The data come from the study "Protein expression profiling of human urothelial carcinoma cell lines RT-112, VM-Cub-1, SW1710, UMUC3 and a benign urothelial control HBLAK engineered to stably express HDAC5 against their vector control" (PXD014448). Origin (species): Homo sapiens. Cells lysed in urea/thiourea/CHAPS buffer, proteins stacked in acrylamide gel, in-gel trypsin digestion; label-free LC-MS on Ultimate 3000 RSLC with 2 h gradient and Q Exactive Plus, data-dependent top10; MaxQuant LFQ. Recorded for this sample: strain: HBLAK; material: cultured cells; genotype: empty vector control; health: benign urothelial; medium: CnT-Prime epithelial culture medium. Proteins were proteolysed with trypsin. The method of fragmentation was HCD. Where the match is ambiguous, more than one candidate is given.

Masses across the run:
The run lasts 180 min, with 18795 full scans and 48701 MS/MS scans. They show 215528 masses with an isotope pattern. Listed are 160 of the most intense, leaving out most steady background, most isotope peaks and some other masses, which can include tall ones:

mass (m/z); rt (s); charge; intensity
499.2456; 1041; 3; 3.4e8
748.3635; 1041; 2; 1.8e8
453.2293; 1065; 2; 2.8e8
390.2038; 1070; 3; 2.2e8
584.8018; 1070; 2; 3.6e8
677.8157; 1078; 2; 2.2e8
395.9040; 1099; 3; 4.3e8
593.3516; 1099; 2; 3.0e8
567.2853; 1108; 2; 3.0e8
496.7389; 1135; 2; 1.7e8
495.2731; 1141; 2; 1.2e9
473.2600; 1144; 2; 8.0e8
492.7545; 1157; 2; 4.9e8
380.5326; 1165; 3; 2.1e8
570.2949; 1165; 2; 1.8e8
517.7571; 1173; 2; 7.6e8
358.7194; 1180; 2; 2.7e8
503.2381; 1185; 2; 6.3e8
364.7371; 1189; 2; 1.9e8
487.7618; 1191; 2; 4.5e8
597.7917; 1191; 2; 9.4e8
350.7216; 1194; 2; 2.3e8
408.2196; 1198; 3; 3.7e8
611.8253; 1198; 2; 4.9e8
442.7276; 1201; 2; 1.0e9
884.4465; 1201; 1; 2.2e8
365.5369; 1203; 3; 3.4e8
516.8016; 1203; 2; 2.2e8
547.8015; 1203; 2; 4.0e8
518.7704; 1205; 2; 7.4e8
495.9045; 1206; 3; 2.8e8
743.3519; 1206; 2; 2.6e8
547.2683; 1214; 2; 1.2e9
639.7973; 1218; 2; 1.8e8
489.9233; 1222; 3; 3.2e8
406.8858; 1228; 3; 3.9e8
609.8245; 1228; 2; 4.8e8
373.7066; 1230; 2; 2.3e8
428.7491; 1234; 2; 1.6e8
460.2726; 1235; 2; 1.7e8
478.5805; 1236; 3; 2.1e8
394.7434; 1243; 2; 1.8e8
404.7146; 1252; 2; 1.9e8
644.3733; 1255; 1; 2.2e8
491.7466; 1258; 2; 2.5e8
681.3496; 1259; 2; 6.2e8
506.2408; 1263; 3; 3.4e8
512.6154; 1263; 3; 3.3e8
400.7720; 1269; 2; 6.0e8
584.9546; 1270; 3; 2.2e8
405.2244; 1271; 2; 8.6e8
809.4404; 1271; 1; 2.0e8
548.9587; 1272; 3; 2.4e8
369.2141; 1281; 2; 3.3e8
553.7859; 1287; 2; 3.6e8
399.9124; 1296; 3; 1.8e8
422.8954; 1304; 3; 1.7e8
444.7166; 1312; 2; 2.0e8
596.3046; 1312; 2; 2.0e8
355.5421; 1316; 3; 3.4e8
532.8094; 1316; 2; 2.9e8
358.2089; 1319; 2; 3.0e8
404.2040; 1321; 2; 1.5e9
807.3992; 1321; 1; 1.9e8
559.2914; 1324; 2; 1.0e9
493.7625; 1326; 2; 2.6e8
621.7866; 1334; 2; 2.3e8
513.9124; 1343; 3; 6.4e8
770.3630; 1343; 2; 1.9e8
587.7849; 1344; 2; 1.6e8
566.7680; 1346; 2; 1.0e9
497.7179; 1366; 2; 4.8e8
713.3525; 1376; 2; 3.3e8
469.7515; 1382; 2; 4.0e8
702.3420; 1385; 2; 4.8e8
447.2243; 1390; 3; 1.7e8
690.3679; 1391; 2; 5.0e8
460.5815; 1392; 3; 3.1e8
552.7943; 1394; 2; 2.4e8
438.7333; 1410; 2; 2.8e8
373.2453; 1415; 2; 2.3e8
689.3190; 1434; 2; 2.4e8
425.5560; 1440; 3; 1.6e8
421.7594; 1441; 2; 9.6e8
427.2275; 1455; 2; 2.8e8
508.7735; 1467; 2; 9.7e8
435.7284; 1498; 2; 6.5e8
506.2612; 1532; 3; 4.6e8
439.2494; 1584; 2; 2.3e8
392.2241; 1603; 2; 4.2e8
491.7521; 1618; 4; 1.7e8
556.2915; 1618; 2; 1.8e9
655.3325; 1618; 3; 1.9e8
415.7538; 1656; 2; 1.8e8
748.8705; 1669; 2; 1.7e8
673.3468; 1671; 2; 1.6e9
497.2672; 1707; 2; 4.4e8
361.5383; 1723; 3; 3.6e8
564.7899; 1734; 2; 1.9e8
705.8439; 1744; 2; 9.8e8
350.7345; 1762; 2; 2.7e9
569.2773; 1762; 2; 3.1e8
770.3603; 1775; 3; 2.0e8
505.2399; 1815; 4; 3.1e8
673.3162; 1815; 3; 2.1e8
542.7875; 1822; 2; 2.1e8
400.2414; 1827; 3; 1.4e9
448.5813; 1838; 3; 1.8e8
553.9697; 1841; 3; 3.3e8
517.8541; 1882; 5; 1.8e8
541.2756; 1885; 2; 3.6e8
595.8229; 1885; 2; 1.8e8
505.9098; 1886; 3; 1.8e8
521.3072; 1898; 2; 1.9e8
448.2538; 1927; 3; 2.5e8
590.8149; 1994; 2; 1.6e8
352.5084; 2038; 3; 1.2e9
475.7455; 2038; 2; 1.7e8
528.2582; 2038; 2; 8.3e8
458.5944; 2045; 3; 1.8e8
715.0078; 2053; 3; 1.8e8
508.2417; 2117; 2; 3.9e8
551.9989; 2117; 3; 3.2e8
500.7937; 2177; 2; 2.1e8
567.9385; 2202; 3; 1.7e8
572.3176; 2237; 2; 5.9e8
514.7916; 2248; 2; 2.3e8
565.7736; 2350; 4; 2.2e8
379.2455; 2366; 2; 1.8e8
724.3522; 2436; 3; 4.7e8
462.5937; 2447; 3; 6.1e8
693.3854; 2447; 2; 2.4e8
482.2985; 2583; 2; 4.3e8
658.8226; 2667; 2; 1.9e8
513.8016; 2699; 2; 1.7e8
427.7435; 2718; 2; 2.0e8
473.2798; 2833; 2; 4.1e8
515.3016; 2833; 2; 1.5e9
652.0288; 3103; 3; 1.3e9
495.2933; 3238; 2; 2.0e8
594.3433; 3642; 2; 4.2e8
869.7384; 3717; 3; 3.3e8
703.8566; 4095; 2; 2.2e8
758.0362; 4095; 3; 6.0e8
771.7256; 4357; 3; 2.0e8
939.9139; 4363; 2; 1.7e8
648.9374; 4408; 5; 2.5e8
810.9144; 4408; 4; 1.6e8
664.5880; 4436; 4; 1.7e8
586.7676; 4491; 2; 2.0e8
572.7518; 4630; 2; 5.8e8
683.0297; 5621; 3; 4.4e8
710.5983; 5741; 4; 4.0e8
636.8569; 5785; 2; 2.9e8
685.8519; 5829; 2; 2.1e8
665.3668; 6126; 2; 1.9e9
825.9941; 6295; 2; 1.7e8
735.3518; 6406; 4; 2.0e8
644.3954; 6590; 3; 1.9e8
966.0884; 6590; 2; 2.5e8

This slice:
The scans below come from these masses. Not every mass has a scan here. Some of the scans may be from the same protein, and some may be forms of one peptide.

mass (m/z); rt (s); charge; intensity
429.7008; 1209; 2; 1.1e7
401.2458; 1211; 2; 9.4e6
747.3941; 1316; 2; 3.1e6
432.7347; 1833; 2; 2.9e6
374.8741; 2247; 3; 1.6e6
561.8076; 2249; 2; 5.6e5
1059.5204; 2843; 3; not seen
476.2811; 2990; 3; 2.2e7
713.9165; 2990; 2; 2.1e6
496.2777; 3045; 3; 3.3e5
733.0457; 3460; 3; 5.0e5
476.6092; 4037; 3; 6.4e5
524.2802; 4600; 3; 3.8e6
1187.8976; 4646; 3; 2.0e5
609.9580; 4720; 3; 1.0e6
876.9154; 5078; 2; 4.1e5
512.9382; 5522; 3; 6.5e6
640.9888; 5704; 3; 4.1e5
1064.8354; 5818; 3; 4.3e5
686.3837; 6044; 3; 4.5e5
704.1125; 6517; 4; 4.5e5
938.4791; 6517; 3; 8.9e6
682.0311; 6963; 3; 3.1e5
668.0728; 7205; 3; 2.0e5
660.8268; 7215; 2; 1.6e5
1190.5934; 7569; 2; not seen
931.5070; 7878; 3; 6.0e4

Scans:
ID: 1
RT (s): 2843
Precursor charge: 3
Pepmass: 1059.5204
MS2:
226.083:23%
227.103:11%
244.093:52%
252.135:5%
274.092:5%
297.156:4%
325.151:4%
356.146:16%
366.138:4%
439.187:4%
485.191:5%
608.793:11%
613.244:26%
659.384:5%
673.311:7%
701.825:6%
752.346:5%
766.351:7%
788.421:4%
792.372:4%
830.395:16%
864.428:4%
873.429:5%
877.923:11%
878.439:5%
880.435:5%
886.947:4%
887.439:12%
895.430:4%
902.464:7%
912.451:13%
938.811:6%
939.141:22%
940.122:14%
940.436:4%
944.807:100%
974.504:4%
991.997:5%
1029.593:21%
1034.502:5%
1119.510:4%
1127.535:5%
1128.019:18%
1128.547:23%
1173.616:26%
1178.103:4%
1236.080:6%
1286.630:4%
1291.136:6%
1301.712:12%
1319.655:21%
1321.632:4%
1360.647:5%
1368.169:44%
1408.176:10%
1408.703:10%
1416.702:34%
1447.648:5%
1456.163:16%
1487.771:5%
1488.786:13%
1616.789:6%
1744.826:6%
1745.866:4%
Suggested sequence: ENVPPGPEVC(+57.02)ITHQEGEKISANENSLAVR as its M+2 isotope
Probability correct: 0.99
Ions assigned: 659.384 y6; 788.421 y7; 902.464 y8; 1173.616 y11; 1301.712 y12; 1487.771 y14; 991.997 y18²⁺; 1128.547 y20²⁺; 1178.103 y21²⁺; 1291.136 y23²⁺; 1319.655 y24²⁺; 1368.169 y25²⁺; 1416.702 y26²⁺; 944.807 y26³⁺; 244.093 b2; 1744.826 b16; 864.428 y16-NH3²⁺; 1408.176 y26-NH3²⁺; 226.083 b2-H2O; 325.151 b3-H2O; 252.135 internal PPG; 1488.786 y14 iso1

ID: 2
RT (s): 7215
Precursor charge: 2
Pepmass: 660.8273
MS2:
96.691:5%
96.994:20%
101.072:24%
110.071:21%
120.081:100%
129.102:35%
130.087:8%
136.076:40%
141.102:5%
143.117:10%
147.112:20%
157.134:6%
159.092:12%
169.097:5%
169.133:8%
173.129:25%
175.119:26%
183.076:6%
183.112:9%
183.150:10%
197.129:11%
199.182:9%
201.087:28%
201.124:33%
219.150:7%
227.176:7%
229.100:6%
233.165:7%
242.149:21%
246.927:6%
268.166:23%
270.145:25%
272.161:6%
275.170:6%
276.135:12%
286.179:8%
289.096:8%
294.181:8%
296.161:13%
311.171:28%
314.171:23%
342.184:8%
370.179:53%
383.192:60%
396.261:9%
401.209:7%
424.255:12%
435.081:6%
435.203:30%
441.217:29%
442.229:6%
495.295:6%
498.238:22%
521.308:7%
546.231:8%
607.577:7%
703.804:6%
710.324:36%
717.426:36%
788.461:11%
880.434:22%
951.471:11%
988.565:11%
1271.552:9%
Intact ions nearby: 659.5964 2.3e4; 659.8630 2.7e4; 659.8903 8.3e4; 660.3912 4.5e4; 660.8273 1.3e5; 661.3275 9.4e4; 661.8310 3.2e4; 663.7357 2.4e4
Suggested sequence: C(+39.99)LLAGLFQC(+57.02)QK
Probability correct: 0.70
Ions assigned: 147.112 y1; 275.170 y2; 435.203 y3; 710.324 y5; 880.434 y7; 951.471 y8; 370.179 b3; 441.217 b4; 498.238 b5; 129.102 y1-H2O; 130.087 y1-NH3; 546.231 y4-NH3; 229.100 a2; 342.184 a3; 242.149 internal LAG; 101.072 imm Q; 120.081 imm F

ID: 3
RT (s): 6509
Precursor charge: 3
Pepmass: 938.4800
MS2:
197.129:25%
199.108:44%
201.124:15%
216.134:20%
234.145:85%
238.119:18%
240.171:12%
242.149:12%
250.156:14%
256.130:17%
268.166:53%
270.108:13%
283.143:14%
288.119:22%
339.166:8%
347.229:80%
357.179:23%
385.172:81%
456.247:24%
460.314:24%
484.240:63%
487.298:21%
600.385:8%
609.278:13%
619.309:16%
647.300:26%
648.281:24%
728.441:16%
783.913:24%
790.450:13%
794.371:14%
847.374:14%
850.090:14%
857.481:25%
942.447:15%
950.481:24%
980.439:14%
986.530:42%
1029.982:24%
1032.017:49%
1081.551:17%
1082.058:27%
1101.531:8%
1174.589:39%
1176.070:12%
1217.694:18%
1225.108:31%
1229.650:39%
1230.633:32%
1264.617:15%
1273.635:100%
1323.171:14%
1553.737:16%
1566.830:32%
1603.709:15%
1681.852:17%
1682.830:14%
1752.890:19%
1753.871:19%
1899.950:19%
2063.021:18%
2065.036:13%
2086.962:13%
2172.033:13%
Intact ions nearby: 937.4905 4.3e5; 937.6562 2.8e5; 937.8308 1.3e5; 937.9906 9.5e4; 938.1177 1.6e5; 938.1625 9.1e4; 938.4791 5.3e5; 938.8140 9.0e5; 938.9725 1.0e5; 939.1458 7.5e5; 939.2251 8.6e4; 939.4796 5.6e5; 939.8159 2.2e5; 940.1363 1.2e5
Suggested sequence: APVPTGEVYFADSFDRGTLSGWILSK
Probability correct: 0.99
Ions assigned: 234.145 y2; 347.229 y3; 460.314 y4; 790.450 y7; 1217.694 y11; 1566.830 y14; 783.913 y14²⁺; 1681.852 y15; 1752.890 y16; 1899.950 y17; 950.481 y17²⁺; 2063.021 y18; 1032.017 y18²⁺; 1081.551 y19²⁺; 1174.589 y21²⁺; 1225.108 y22²⁺; 1273.635 y23²⁺; 1323.171 y24²⁺; 268.166 b3; 216.134 y2-H2O; 1264.617 y23-H2O²⁺; 250.156 b3-H2O; 240.171 a3; 197.129 internal PV; 199.108 internal PT; 201.124 internal LS; 238.119 internal PTG-H2O; 256.130 internal PTG; 270.108 internal TGE-H2O; 288.119 internal TGE; 385.172 internal PTGE; 484.240 internal PTGEV; 647.300 internal PTGEVY; 1082.058 y19²⁺ iso1

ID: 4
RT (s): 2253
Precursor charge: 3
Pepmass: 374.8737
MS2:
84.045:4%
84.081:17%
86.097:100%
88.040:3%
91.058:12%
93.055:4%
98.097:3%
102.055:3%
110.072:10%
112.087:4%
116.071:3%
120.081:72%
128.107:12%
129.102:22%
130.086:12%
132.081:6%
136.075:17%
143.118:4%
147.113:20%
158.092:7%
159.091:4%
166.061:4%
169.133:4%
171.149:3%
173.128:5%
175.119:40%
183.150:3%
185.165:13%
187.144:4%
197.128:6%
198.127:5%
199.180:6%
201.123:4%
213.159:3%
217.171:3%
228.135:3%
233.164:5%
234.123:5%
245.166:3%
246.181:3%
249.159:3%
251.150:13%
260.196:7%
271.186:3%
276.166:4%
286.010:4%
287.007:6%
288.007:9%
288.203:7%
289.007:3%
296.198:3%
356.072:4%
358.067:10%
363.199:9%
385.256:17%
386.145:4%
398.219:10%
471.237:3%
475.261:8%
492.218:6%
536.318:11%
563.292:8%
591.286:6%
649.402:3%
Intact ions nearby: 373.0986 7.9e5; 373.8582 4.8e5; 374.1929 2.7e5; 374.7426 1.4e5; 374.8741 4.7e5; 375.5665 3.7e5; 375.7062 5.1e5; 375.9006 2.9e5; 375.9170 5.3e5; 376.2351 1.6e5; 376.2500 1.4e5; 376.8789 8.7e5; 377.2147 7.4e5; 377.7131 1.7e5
Suggested sequence: DRYGVFPLR
Probability correct: 0.98
Ions assigned: 175.119 y1; 288.203 y2; 385.256 y3; 492.218 b4; 591.286 b5; 158.092 y1-NH3; 88.040 a1; 563.292 a5; 86.097 imm L/I; 112.087 imm R-NH3; 120.081 imm F; 136.075 imm Y

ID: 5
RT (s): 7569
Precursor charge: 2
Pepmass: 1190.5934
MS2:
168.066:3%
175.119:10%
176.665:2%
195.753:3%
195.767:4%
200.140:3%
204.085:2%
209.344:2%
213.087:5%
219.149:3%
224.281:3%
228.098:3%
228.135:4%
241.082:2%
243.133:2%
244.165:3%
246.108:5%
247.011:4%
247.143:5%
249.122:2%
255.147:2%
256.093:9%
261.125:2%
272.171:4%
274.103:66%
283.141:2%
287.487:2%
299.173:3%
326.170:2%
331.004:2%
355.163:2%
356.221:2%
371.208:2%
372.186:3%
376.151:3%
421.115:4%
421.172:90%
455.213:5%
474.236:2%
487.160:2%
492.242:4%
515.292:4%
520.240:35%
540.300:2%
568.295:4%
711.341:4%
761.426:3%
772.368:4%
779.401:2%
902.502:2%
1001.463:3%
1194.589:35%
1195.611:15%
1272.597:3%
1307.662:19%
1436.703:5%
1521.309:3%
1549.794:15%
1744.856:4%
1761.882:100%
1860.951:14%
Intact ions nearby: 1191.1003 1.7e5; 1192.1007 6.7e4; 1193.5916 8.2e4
Suggested sequence: (+57.02)-SEFVVPDLELPSWLTTGNYR
Probability correct: 0.75
Ions assigned: 175.119 y1; 711.341 y6; 1194.589 y10; 1307.662 y11; 1436.703 y12; 1549.794 y13; 1761.882 y15; 1860.951 y16; 274.103 b2; 421.172 b3; 520.240 b4; 1744.856 y15-NH3; 256.093 b2-H2O; 246.108 a2; 492.242 a4; 213.087 internal PD; 219.149 internal FV-CO; 243.133 internal LE; 247.143 internal FV; 326.170 internal PDL; 455.213 internal PDLE; 568.295 internal PDLEL

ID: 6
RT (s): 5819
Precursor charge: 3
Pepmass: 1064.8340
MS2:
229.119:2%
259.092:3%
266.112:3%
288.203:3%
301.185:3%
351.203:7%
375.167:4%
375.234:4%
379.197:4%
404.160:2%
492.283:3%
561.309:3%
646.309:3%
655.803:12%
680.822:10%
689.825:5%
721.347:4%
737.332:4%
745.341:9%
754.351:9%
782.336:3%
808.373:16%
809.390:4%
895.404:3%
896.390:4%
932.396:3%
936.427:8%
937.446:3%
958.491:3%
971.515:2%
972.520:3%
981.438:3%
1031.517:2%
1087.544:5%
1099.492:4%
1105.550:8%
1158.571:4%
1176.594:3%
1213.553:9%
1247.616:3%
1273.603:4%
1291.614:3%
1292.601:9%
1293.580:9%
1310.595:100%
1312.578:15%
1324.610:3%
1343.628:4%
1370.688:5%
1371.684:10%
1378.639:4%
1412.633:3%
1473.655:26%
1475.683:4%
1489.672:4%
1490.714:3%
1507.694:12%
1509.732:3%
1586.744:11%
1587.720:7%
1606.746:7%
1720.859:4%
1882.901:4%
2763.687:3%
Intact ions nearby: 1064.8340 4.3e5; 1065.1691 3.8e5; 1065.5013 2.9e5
Suggested sequence: EGPIIIHTDEADSEVLYPNYQSC(+57.02)WSLR
Probability correct: 0.99
Ions assigned: 288.203 y2; 375.234 y3; 561.309 y4; 721.347 y5; 808.373 y6; 936.427 y7; 1099.492 y8; 1213.553 y9; 1310.595 y10; 655.803 y10²⁺; 1473.655 y11; 737.332 y11²⁺; 1586.744 y12; 1105.550 b10; 1176.594 b11; 1291.614 b12; 646.309 b12²⁺; 1378.639 b13; 689.825 b13²⁺; 1507.694 b14; 754.351 b14²⁺; 1606.746 b15; 1882.901 b17; 1292.601 y10-H2O; 1293.580 y10-NH3; 266.112 b3-H2O; 379.197 b4-H2O; 492.283 b5-H2O; 958.491 b9-H2O; 1087.544 b10-H2O; 1158.571 b11-H2O; 1273.603 b12-H2O; 680.822 b13-H2O²⁺; 1489.672 b14-H2O; 745.341 b14-H2O²⁺; 229.119 internal EV; 375.167 internal YPN

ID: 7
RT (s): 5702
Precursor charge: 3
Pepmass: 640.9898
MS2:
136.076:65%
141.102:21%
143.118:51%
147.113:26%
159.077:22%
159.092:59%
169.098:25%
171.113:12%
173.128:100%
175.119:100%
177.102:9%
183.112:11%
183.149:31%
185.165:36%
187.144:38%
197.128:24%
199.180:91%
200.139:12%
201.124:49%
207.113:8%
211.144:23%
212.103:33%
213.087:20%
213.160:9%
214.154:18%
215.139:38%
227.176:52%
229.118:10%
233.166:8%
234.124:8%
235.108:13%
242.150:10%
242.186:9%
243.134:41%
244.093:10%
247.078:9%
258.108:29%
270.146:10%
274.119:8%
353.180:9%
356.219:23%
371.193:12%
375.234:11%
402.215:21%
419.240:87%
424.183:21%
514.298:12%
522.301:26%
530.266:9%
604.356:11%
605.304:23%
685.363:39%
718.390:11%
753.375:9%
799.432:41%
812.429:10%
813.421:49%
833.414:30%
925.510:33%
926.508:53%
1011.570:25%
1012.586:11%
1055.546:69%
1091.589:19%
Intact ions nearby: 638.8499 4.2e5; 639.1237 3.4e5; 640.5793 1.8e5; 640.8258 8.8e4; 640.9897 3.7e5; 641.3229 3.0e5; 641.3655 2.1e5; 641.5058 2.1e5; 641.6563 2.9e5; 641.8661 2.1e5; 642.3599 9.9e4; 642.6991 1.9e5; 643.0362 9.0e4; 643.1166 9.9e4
Suggested sequence: KIPNPDFFEDLE(+57.02)PFR
Probability correct: 0.90
Ions assigned: 175.119 y1; 419.240 y3; 605.304 y4; 718.390 y5; 833.414 y6; 242.186 b2; 812.429 b7; 402.215 y3-NH3

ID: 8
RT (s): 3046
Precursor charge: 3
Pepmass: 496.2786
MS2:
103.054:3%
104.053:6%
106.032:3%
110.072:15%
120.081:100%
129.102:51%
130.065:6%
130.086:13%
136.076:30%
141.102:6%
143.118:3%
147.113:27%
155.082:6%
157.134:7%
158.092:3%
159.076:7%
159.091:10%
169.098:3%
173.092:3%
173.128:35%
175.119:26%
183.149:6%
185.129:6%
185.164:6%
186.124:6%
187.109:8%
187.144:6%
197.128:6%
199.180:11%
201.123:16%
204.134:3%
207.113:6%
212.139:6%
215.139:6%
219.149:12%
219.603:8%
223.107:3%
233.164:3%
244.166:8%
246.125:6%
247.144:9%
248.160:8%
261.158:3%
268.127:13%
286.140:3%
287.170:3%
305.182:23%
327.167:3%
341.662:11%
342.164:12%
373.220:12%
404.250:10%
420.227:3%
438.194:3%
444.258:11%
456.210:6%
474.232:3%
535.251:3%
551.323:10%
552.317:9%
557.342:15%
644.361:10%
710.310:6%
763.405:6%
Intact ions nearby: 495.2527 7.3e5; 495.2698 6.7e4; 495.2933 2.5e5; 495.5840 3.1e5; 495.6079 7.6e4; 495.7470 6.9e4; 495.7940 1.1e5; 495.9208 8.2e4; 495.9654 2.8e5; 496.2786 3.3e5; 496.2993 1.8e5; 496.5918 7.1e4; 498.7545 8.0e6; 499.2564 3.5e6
Suggested sequence: no reliable match

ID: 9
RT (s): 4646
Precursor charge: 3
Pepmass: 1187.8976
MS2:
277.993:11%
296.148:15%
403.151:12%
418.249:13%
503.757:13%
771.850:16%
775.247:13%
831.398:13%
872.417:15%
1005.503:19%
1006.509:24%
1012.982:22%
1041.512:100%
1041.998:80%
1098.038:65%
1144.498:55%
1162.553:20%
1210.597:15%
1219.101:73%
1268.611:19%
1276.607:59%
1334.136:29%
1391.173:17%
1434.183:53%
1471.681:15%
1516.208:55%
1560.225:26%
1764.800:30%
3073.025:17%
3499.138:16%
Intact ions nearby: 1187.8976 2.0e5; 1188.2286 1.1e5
Suggested sequence: ISENSYSLDDLEIGPGQLSSSTFDSEKNESRR as its M+1 isotope
Probability correct: 0.85
Ions assigned: 418.249 y3; 1005.503 y8; 771.850 y13²⁺; 1012.982 y18²⁺; 1041.512 y19²⁺; 1098.038 y20²⁺; 1162.553 y21²⁺; 1219.101 y22²⁺; 1276.607 y23²⁺; 1334.136 y24²⁺; 1434.183 y26²⁺; 1210.597 y22-NH3²⁺; 1006.509 y8 iso1

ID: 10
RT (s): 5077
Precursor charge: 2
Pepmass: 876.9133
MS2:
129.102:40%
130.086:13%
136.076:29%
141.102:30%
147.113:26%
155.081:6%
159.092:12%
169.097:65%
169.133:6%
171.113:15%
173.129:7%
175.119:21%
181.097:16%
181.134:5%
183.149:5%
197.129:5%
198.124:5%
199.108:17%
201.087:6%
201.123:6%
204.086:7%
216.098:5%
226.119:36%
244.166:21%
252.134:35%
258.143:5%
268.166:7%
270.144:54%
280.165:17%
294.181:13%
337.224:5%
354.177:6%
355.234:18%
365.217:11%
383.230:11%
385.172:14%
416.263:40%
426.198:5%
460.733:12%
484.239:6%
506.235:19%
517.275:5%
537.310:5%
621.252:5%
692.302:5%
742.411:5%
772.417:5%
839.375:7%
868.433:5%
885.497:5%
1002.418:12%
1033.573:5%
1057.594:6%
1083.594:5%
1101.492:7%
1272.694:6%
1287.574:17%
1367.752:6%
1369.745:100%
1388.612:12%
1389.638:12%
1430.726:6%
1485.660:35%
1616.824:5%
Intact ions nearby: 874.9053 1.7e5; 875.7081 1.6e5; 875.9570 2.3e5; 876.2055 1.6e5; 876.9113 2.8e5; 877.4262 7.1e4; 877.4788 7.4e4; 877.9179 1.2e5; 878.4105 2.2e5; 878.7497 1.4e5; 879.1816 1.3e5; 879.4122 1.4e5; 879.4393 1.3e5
Suggested sequence: APVPTGEVYFADSFD(-18.01)R
Probability correct: 0.50
Other contenders: APVPTGEVYFADS(-18.01)FDR (0.40)
The doubt is over which residue is modified.
Ions assigned for the first candidate: 175.119 y1; 506.235 y4; 692.302 y6; 839.375 y7; 1002.418 y8; 1101.492 y9; 1287.574 y11; 1388.612 y12; 1485.660 y13; 169.097 b2; 268.166 b3; 365.217 b4; 141.102 a2; 337.224 a4; 294.181 internal PVP; 385.172 internal PTGE; 484.239 internal PTGEV; 136.076 imm Y

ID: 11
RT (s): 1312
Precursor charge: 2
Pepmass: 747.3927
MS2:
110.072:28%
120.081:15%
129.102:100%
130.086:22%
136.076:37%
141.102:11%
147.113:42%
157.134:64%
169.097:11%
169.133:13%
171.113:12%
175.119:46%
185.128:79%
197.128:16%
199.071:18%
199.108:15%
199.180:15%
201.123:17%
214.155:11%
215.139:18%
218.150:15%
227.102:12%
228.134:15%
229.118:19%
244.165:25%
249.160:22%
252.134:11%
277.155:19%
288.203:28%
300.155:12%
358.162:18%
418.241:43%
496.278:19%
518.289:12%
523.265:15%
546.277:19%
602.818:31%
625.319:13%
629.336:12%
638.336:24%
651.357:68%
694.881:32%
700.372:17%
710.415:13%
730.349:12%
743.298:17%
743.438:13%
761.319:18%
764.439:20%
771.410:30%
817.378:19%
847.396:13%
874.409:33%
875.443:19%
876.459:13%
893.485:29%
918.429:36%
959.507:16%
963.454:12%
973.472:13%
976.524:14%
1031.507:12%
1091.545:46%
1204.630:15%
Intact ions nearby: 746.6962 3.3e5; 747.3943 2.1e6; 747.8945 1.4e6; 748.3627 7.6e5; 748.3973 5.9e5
Suggested sequence: LALDM(+57.02)EINAYRK
Probability correct: 0.25
Other contenders: (+57.02)-LALDMEINAYRK (0.05)
The doubt is over which residue is modified.
Ions assigned for the first candidate: 147.113 y1; 651.357 y5; 764.439 y6; 893.485 y7; 185.128 b2; 730.349 b6; 129.102 y1-H2O; 130.086 y1-NH3; 876.459 y7-NH3; 157.134 a2; 300.155 internal ALD; 136.076 imm Y

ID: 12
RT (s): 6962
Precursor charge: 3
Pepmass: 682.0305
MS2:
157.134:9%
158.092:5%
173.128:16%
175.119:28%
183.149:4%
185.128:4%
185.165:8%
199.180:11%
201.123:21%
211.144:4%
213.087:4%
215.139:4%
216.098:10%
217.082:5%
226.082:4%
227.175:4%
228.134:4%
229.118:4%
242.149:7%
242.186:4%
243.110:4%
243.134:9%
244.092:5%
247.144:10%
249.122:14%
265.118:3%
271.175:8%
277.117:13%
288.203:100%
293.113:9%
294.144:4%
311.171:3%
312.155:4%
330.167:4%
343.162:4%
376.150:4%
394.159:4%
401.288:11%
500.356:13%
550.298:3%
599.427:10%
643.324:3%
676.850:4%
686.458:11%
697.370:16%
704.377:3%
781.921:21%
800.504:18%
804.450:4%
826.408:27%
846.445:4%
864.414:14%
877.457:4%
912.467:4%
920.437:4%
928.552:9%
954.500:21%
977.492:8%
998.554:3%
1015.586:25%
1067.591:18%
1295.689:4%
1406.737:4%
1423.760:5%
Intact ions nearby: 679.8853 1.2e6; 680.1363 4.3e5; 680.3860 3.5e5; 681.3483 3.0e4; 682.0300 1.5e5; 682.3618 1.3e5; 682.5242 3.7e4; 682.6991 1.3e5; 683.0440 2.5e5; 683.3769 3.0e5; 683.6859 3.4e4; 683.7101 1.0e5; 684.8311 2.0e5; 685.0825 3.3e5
Suggested sequence: KYETVQDILKEFFDLR
Probability correct: 0.99
Ions assigned: 175.119 y1; 288.203 y2; 550.298 y4; 697.370 y5; 826.408 y6; 954.500 y7; 1067.591 y8; 1295.689 y10; 1423.760 y11; 311.171 b5²⁺; 864.414 b7; 977.492 b8; 158.092 y1-NH3; 271.175 y2-NH3; 1406.737 y11-NH3; 173.128 internal TV-CO; 199.180 internal IL-CO; 201.123 internal TV; 216.098 internal QD-CO; 227.175 internal IL; 228.134 internal VQ; 229.118 internal DI; 242.186 internal LK; 244.092 internal QD; 249.122 internal EF-CO; 265.118 internal YE-CO; 277.117 internal EF; 293.113 internal YE; 312.155 internal ETV-H2O; 330.167 internal ETV; 343.162 internal VQD; 376.150 internal YET-H2O; 394.159 internal YET

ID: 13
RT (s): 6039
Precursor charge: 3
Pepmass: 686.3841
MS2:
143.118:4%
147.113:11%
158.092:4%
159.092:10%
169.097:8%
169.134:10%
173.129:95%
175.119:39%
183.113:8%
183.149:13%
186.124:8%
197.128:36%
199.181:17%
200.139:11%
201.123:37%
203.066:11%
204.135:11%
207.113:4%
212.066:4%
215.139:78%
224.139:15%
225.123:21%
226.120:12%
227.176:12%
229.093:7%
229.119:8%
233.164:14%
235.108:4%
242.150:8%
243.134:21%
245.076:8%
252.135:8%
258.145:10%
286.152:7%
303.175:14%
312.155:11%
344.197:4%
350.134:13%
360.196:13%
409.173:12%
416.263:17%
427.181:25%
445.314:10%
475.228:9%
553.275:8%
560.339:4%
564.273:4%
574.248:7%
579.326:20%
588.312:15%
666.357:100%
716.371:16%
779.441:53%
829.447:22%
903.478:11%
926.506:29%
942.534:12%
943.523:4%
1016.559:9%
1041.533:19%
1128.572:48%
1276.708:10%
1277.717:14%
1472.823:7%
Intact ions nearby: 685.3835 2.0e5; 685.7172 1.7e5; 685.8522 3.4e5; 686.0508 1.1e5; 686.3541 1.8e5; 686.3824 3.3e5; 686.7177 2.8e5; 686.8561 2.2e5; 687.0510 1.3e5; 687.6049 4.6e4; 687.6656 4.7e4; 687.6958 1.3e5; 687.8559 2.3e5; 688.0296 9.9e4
Suggested sequence: TVGVNNPVFLLDEVDKLGK
Probability correct: 0.99
Ions assigned: 147.113 y1; 204.135 y2; 445.314 y4; 560.339 y5; 903.478 y8; 1016.559 y9; 1276.708 y11; 1472.823 y13; 201.123 b2; 258.145 b3; 186.124 y2-H2O; 183.113 b2-H2O; 173.129 a2; 344.197 internal PVF; 1277.717 y11 iso1
Probable second peptide in the scan: ELSDFISYLQR (2+, m/z 685.85): 175.119 y1; 243.134 b2; 303.175 y2; 416.263 y3; 579.326 y4; 666.357 y5; 779.441 y6; 926.506 y7; 1041.533 y8; 1128.572 y9

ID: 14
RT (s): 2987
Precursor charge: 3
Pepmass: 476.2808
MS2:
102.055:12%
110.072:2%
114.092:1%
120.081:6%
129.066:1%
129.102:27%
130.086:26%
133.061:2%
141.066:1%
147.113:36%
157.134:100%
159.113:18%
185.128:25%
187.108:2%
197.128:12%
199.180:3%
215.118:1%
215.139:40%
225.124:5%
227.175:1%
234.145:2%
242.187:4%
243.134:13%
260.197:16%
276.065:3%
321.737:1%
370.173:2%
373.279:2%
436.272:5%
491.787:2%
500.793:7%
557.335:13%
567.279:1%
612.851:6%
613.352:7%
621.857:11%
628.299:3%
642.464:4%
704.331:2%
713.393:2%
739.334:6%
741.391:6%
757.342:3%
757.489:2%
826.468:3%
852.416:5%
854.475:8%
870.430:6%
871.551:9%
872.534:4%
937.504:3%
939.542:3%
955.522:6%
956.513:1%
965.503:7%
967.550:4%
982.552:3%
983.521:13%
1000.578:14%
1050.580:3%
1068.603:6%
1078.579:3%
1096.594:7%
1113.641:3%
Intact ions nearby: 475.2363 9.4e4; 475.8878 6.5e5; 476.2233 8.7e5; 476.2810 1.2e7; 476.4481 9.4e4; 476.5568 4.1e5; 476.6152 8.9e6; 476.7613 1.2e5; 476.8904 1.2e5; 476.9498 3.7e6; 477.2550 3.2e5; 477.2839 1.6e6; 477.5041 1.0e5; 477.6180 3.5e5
Suggested sequence: ALELENDRLLLK
Probability correct: 0.99
Ions assigned: 147.113 y1; 260.197 y2; 373.279 y3; 642.464 y5; 321.737 y5²⁺; 757.489 y6; 436.272 y7²⁺; 1000.578 y8; 500.793 y8²⁺; 557.335 y9²⁺; 621.857 y10²⁺; 185.128 b2; 129.102 y1-H2O; 130.086 y1-NH3; 242.187 y2-H2O; 491.787 y8-H2O²⁺; 612.851 y10-H2O²⁺; 157.134 a2; 199.180 internal LL-CO; 215.139 internal LE-CO; 225.124 internal LE-H2O; 227.175 internal LL; 243.134 internal LE; 102.055 imm E; 613.352 y10-H2O²⁺ iso1

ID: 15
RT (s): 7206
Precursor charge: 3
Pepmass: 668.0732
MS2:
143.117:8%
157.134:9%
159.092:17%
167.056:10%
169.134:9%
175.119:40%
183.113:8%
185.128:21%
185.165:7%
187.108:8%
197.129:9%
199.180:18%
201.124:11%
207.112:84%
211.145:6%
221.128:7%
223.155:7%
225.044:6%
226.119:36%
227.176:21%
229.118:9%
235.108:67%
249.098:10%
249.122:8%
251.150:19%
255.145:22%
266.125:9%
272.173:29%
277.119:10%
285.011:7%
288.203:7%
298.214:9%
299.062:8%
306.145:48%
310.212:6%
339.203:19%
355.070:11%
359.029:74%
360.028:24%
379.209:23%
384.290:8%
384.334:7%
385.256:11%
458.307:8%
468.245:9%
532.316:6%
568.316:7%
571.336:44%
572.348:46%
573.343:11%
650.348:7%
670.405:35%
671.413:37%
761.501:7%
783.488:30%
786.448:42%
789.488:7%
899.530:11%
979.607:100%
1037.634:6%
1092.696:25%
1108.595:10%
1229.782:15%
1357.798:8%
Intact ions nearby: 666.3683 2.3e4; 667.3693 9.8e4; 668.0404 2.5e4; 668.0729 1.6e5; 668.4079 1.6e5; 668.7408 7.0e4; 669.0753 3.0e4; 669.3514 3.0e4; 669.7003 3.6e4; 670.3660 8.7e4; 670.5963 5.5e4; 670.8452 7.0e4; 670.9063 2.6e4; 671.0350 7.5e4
Suggested sequence: AYALLLQHLPVLVWLPR
Probability correct: 0.99
Ions assigned: 175.119 y1; 272.173 y2; 385.256 y3; 571.336 y4; 670.405 y5; 783.488 y6; 979.607 y8; 1092.696 y9; 235.108 b2; 306.145 b3; 532.316 b5; 255.145 y2-NH3; 207.112 a2; 157.134 internal AL-CO; 169.134 internal PV-CO; 185.128 internal AL; 197.129 internal PV; 199.180 internal LL-CO; 211.145 internal LP; 223.155 internal HL-CO; 227.176 internal LL; 251.150 internal HL; 266.125 internal QH; 298.214 internal ALL; 310.212 internal LPV; 379.209 internal LQH; 159.092 imm W

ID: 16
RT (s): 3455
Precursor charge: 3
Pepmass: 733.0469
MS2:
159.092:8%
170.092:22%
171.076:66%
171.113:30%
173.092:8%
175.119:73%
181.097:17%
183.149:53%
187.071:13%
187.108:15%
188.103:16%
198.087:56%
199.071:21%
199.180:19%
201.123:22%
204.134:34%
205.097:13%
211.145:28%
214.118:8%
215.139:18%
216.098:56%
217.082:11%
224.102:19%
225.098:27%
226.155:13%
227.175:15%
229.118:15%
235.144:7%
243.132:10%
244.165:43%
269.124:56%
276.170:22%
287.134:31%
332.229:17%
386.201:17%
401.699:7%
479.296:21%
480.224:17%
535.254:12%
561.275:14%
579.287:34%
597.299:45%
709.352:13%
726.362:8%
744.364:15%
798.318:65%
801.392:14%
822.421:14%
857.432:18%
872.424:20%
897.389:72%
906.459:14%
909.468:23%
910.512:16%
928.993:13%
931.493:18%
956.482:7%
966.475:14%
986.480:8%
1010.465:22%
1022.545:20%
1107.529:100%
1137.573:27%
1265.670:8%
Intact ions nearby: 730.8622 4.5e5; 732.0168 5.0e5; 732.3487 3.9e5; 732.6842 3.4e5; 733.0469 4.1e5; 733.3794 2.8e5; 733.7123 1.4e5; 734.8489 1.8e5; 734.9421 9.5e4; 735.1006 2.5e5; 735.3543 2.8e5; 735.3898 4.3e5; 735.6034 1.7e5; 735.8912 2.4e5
Suggested sequence: (+57.02)-GTAVVNGEFKDLSLDDFKGK
Probability correct: 0.75
Ions assigned: 204.134 y2; 332.229 y3; 479.296 y4; 709.352 y6; 822.421 y7; 909.468 y8; 1022.545 y9; 1137.573 y10; 1265.670 y11; 906.459 y16²⁺; 216.098 b2; 287.134 b3; 386.201 b4; 187.108 y2-NH3; 198.087 b2-H2O; 269.124 b3-H2O; 579.287 b11-H2O²⁺; 188.103 a2

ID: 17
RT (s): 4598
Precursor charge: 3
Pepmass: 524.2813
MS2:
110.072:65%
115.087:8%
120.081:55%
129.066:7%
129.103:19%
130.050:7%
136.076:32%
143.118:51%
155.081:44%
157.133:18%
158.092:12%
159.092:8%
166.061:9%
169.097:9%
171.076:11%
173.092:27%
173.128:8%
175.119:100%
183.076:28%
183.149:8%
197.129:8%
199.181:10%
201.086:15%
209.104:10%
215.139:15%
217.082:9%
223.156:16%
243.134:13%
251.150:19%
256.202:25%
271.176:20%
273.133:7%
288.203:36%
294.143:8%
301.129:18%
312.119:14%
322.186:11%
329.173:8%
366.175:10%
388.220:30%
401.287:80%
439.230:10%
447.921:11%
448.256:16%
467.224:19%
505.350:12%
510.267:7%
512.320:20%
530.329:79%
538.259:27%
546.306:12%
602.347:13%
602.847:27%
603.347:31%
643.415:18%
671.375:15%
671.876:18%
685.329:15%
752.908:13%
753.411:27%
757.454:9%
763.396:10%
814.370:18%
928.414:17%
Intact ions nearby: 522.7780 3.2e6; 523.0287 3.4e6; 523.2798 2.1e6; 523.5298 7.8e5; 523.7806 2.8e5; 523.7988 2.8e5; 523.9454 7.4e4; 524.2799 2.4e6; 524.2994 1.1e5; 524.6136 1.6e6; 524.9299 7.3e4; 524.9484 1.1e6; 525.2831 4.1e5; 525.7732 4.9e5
Suggested sequence: TDLHAFENLEIIR
Probability correct: 0.99
Ions assigned: 175.119 y1; 288.203 y2; 401.287 y3; 530.329 y4; 643.415 y5; 757.454 y6; 217.082 b2; 467.224 b4; 538.259 b5; 685.329 b6; 814.370 b7; 928.414 b8; 158.092 y1-NH3; 271.176 y2-NH3; 512.320 y4-H2O; 439.230 a4; 510.267 a5; 209.104 internal HA; 215.139 internal LE-CO; 223.156 internal LH-CO; 243.134 internal LE; 251.150 internal LH; 322.186 internal LHA; 366.175 internal DLH; 110.072 imm H; 120.081 imm F

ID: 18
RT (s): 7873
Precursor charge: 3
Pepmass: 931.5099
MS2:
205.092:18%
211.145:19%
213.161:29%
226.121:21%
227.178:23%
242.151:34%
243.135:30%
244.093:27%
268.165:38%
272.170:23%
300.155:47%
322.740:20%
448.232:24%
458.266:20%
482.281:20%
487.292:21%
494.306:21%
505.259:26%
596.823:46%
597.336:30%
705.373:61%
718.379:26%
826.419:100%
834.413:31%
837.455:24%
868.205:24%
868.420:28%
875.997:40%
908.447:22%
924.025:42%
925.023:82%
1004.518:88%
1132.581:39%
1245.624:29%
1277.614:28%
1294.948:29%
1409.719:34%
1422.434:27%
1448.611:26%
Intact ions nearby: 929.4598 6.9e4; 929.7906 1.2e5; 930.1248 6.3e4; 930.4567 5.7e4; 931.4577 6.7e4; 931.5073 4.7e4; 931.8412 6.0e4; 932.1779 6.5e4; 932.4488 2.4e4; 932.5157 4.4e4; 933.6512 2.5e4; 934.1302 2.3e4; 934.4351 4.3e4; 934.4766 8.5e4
Suggested sequence: HYQGVLQPVAVLELLQGLESLGC(+57.02)IR
Probability correct: 0.90
Ions assigned: 448.232 y3; 505.259 y4; 705.373 y6; 834.413 y7; 1004.518 y9; 1132.581 y10; 826.419 b7; 596.823 b11²⁺; 268.165 internal PVA; 300.155 internal GLE

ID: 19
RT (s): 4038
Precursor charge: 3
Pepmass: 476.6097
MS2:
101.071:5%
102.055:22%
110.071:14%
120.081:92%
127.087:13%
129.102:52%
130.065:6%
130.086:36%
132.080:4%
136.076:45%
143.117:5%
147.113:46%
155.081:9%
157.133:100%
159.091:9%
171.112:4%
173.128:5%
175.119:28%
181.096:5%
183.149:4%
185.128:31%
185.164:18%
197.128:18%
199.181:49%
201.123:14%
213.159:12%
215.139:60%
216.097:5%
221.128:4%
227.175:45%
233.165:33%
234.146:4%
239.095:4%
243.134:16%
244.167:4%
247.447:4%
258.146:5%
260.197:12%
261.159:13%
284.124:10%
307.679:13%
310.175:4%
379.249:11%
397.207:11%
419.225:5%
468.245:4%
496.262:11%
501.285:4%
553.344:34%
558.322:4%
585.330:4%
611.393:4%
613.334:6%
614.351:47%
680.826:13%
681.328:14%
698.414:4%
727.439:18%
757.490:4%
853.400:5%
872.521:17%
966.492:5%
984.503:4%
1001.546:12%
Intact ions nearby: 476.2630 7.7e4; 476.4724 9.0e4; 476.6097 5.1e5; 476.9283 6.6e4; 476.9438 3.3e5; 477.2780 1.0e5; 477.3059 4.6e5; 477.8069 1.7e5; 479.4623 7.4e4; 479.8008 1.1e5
Compared with scan 14, the neutral mass is about 0.99 Da heavier. Recurring here: that scan's b2, y1, y2 and y6. Moved by the same mass, divided by the ion's charge: that scan's y8²⁺ to 501.285.
Suggested sequence: ALELEN(+0.98)DRLLLK
Probability correct: 0.99
Ions assigned: 147.113 y1; 260.197 y2; 757.490 y6; 379.249 y6²⁺; 872.521 y7; 501.285 y8²⁺; 185.128 b2; 129.102 y1-H2O; 130.086 y1-NH3; 157.133 a2; 102.055 imm E

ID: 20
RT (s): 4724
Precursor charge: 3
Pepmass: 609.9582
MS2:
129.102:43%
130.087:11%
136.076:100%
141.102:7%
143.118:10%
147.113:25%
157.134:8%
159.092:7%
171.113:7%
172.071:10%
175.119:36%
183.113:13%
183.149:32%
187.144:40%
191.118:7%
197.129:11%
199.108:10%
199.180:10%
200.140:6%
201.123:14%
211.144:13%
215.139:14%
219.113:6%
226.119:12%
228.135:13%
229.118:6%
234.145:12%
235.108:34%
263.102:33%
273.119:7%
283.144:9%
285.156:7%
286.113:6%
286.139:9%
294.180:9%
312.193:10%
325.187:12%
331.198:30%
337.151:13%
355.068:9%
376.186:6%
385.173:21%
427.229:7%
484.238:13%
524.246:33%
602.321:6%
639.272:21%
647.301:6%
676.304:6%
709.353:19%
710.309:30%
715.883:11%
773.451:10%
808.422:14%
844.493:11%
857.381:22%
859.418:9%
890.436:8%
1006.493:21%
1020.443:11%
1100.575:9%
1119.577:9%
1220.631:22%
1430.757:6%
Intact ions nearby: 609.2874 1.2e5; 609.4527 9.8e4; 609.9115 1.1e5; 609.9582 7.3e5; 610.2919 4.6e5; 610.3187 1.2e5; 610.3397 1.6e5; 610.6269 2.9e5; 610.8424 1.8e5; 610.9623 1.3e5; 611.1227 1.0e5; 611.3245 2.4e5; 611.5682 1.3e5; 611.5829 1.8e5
Suggested sequence: unidentified

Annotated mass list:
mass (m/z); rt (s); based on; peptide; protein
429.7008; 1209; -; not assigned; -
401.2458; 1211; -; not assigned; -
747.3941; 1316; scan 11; LALDM(+57.02)EINAYRK (only a guess); LMNB2, if the peptide is right
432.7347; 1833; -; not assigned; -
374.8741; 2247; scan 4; DRYGVFPLR; TOP2B
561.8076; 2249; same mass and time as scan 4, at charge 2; DRYGVFPLR; TOP2B
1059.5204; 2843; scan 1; ENVPPGPEVC(+57.02)ITHQEGEKISANENSLAVR as its M+2 isotope; LIMA1
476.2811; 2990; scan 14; ALELENDRLLLK; LMNB2
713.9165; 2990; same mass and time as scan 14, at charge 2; ALELENDRLLLK; LMNB2
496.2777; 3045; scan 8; not assigned; -
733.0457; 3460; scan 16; (+57.02)-GTAVVNGEFKDLSLDDFKGK (uncertain); PRDX3, if the peptide is right
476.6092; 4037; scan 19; ALELEN(+0.98)DRLLLK; LMNB2
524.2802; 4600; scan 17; TDLHAFENLEIIR; EGFR
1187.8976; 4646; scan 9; ISENSYSLDDLEIGPGQLSSSTFDSEKNESRR as its M+1 isotope; LIMA1
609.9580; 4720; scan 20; not assigned; -
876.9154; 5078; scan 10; APVPTGEVYFADSFD(-18.01)R (site uncertain); CANX
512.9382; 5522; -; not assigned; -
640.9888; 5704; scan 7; KIPNPDFFEDLE(+57.02)PFR; CANX
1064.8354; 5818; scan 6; EGPIIIHTDEADSEVLYPNYQSC(+57.02)WSLR; ACP6
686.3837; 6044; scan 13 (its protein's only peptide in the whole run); TVGVNNPVFLLDEVDKLGK; LONP2 (rests on one peptide)
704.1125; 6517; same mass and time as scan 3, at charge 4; APVPTGEVYFADSFDRGTLSGWILSK; CANX
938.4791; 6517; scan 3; APVPTGEVYFADSFDRGTLSGWILSK; CANX
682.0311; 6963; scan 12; KYETVQDILKEFFDLR; TOP2B
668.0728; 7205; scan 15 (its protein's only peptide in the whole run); AYALLLQHLPVLVWLPR; SLC26A6 (rests on one peptide)
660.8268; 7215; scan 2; C(+39.99)LLAGLFQC(+57.02)QK (uncertain); ACP6, if the peptide is right
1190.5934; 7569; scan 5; (+57.02)-SEFVVPDLELPSWLTTGNYR (uncertain); GM2A, if the peptide is right
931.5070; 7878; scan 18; HYQGVLQPVAVLELLQGLESLGC(+57.02)IR; GTF3C1

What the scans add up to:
- Scans 1 and 9: 2 peptides of LIM domain and actin-binding protein 1 (LIMA1, Q9UHB6). These scans cover residues 224-255 and 307-335 of its 759 residues.
- Scans 3, 7 and 10: 3 peptides of Calnexin (CANX, P27824). These scans cover residues 62-87 and 401-415 of its 592 residues.
- Scans 4 and 12: 2 peptides of DNA topoisomerase 2-beta (TOP2B, Q02880). These scans cover residues 500-508 and 1032-1047 of its 1626 residues.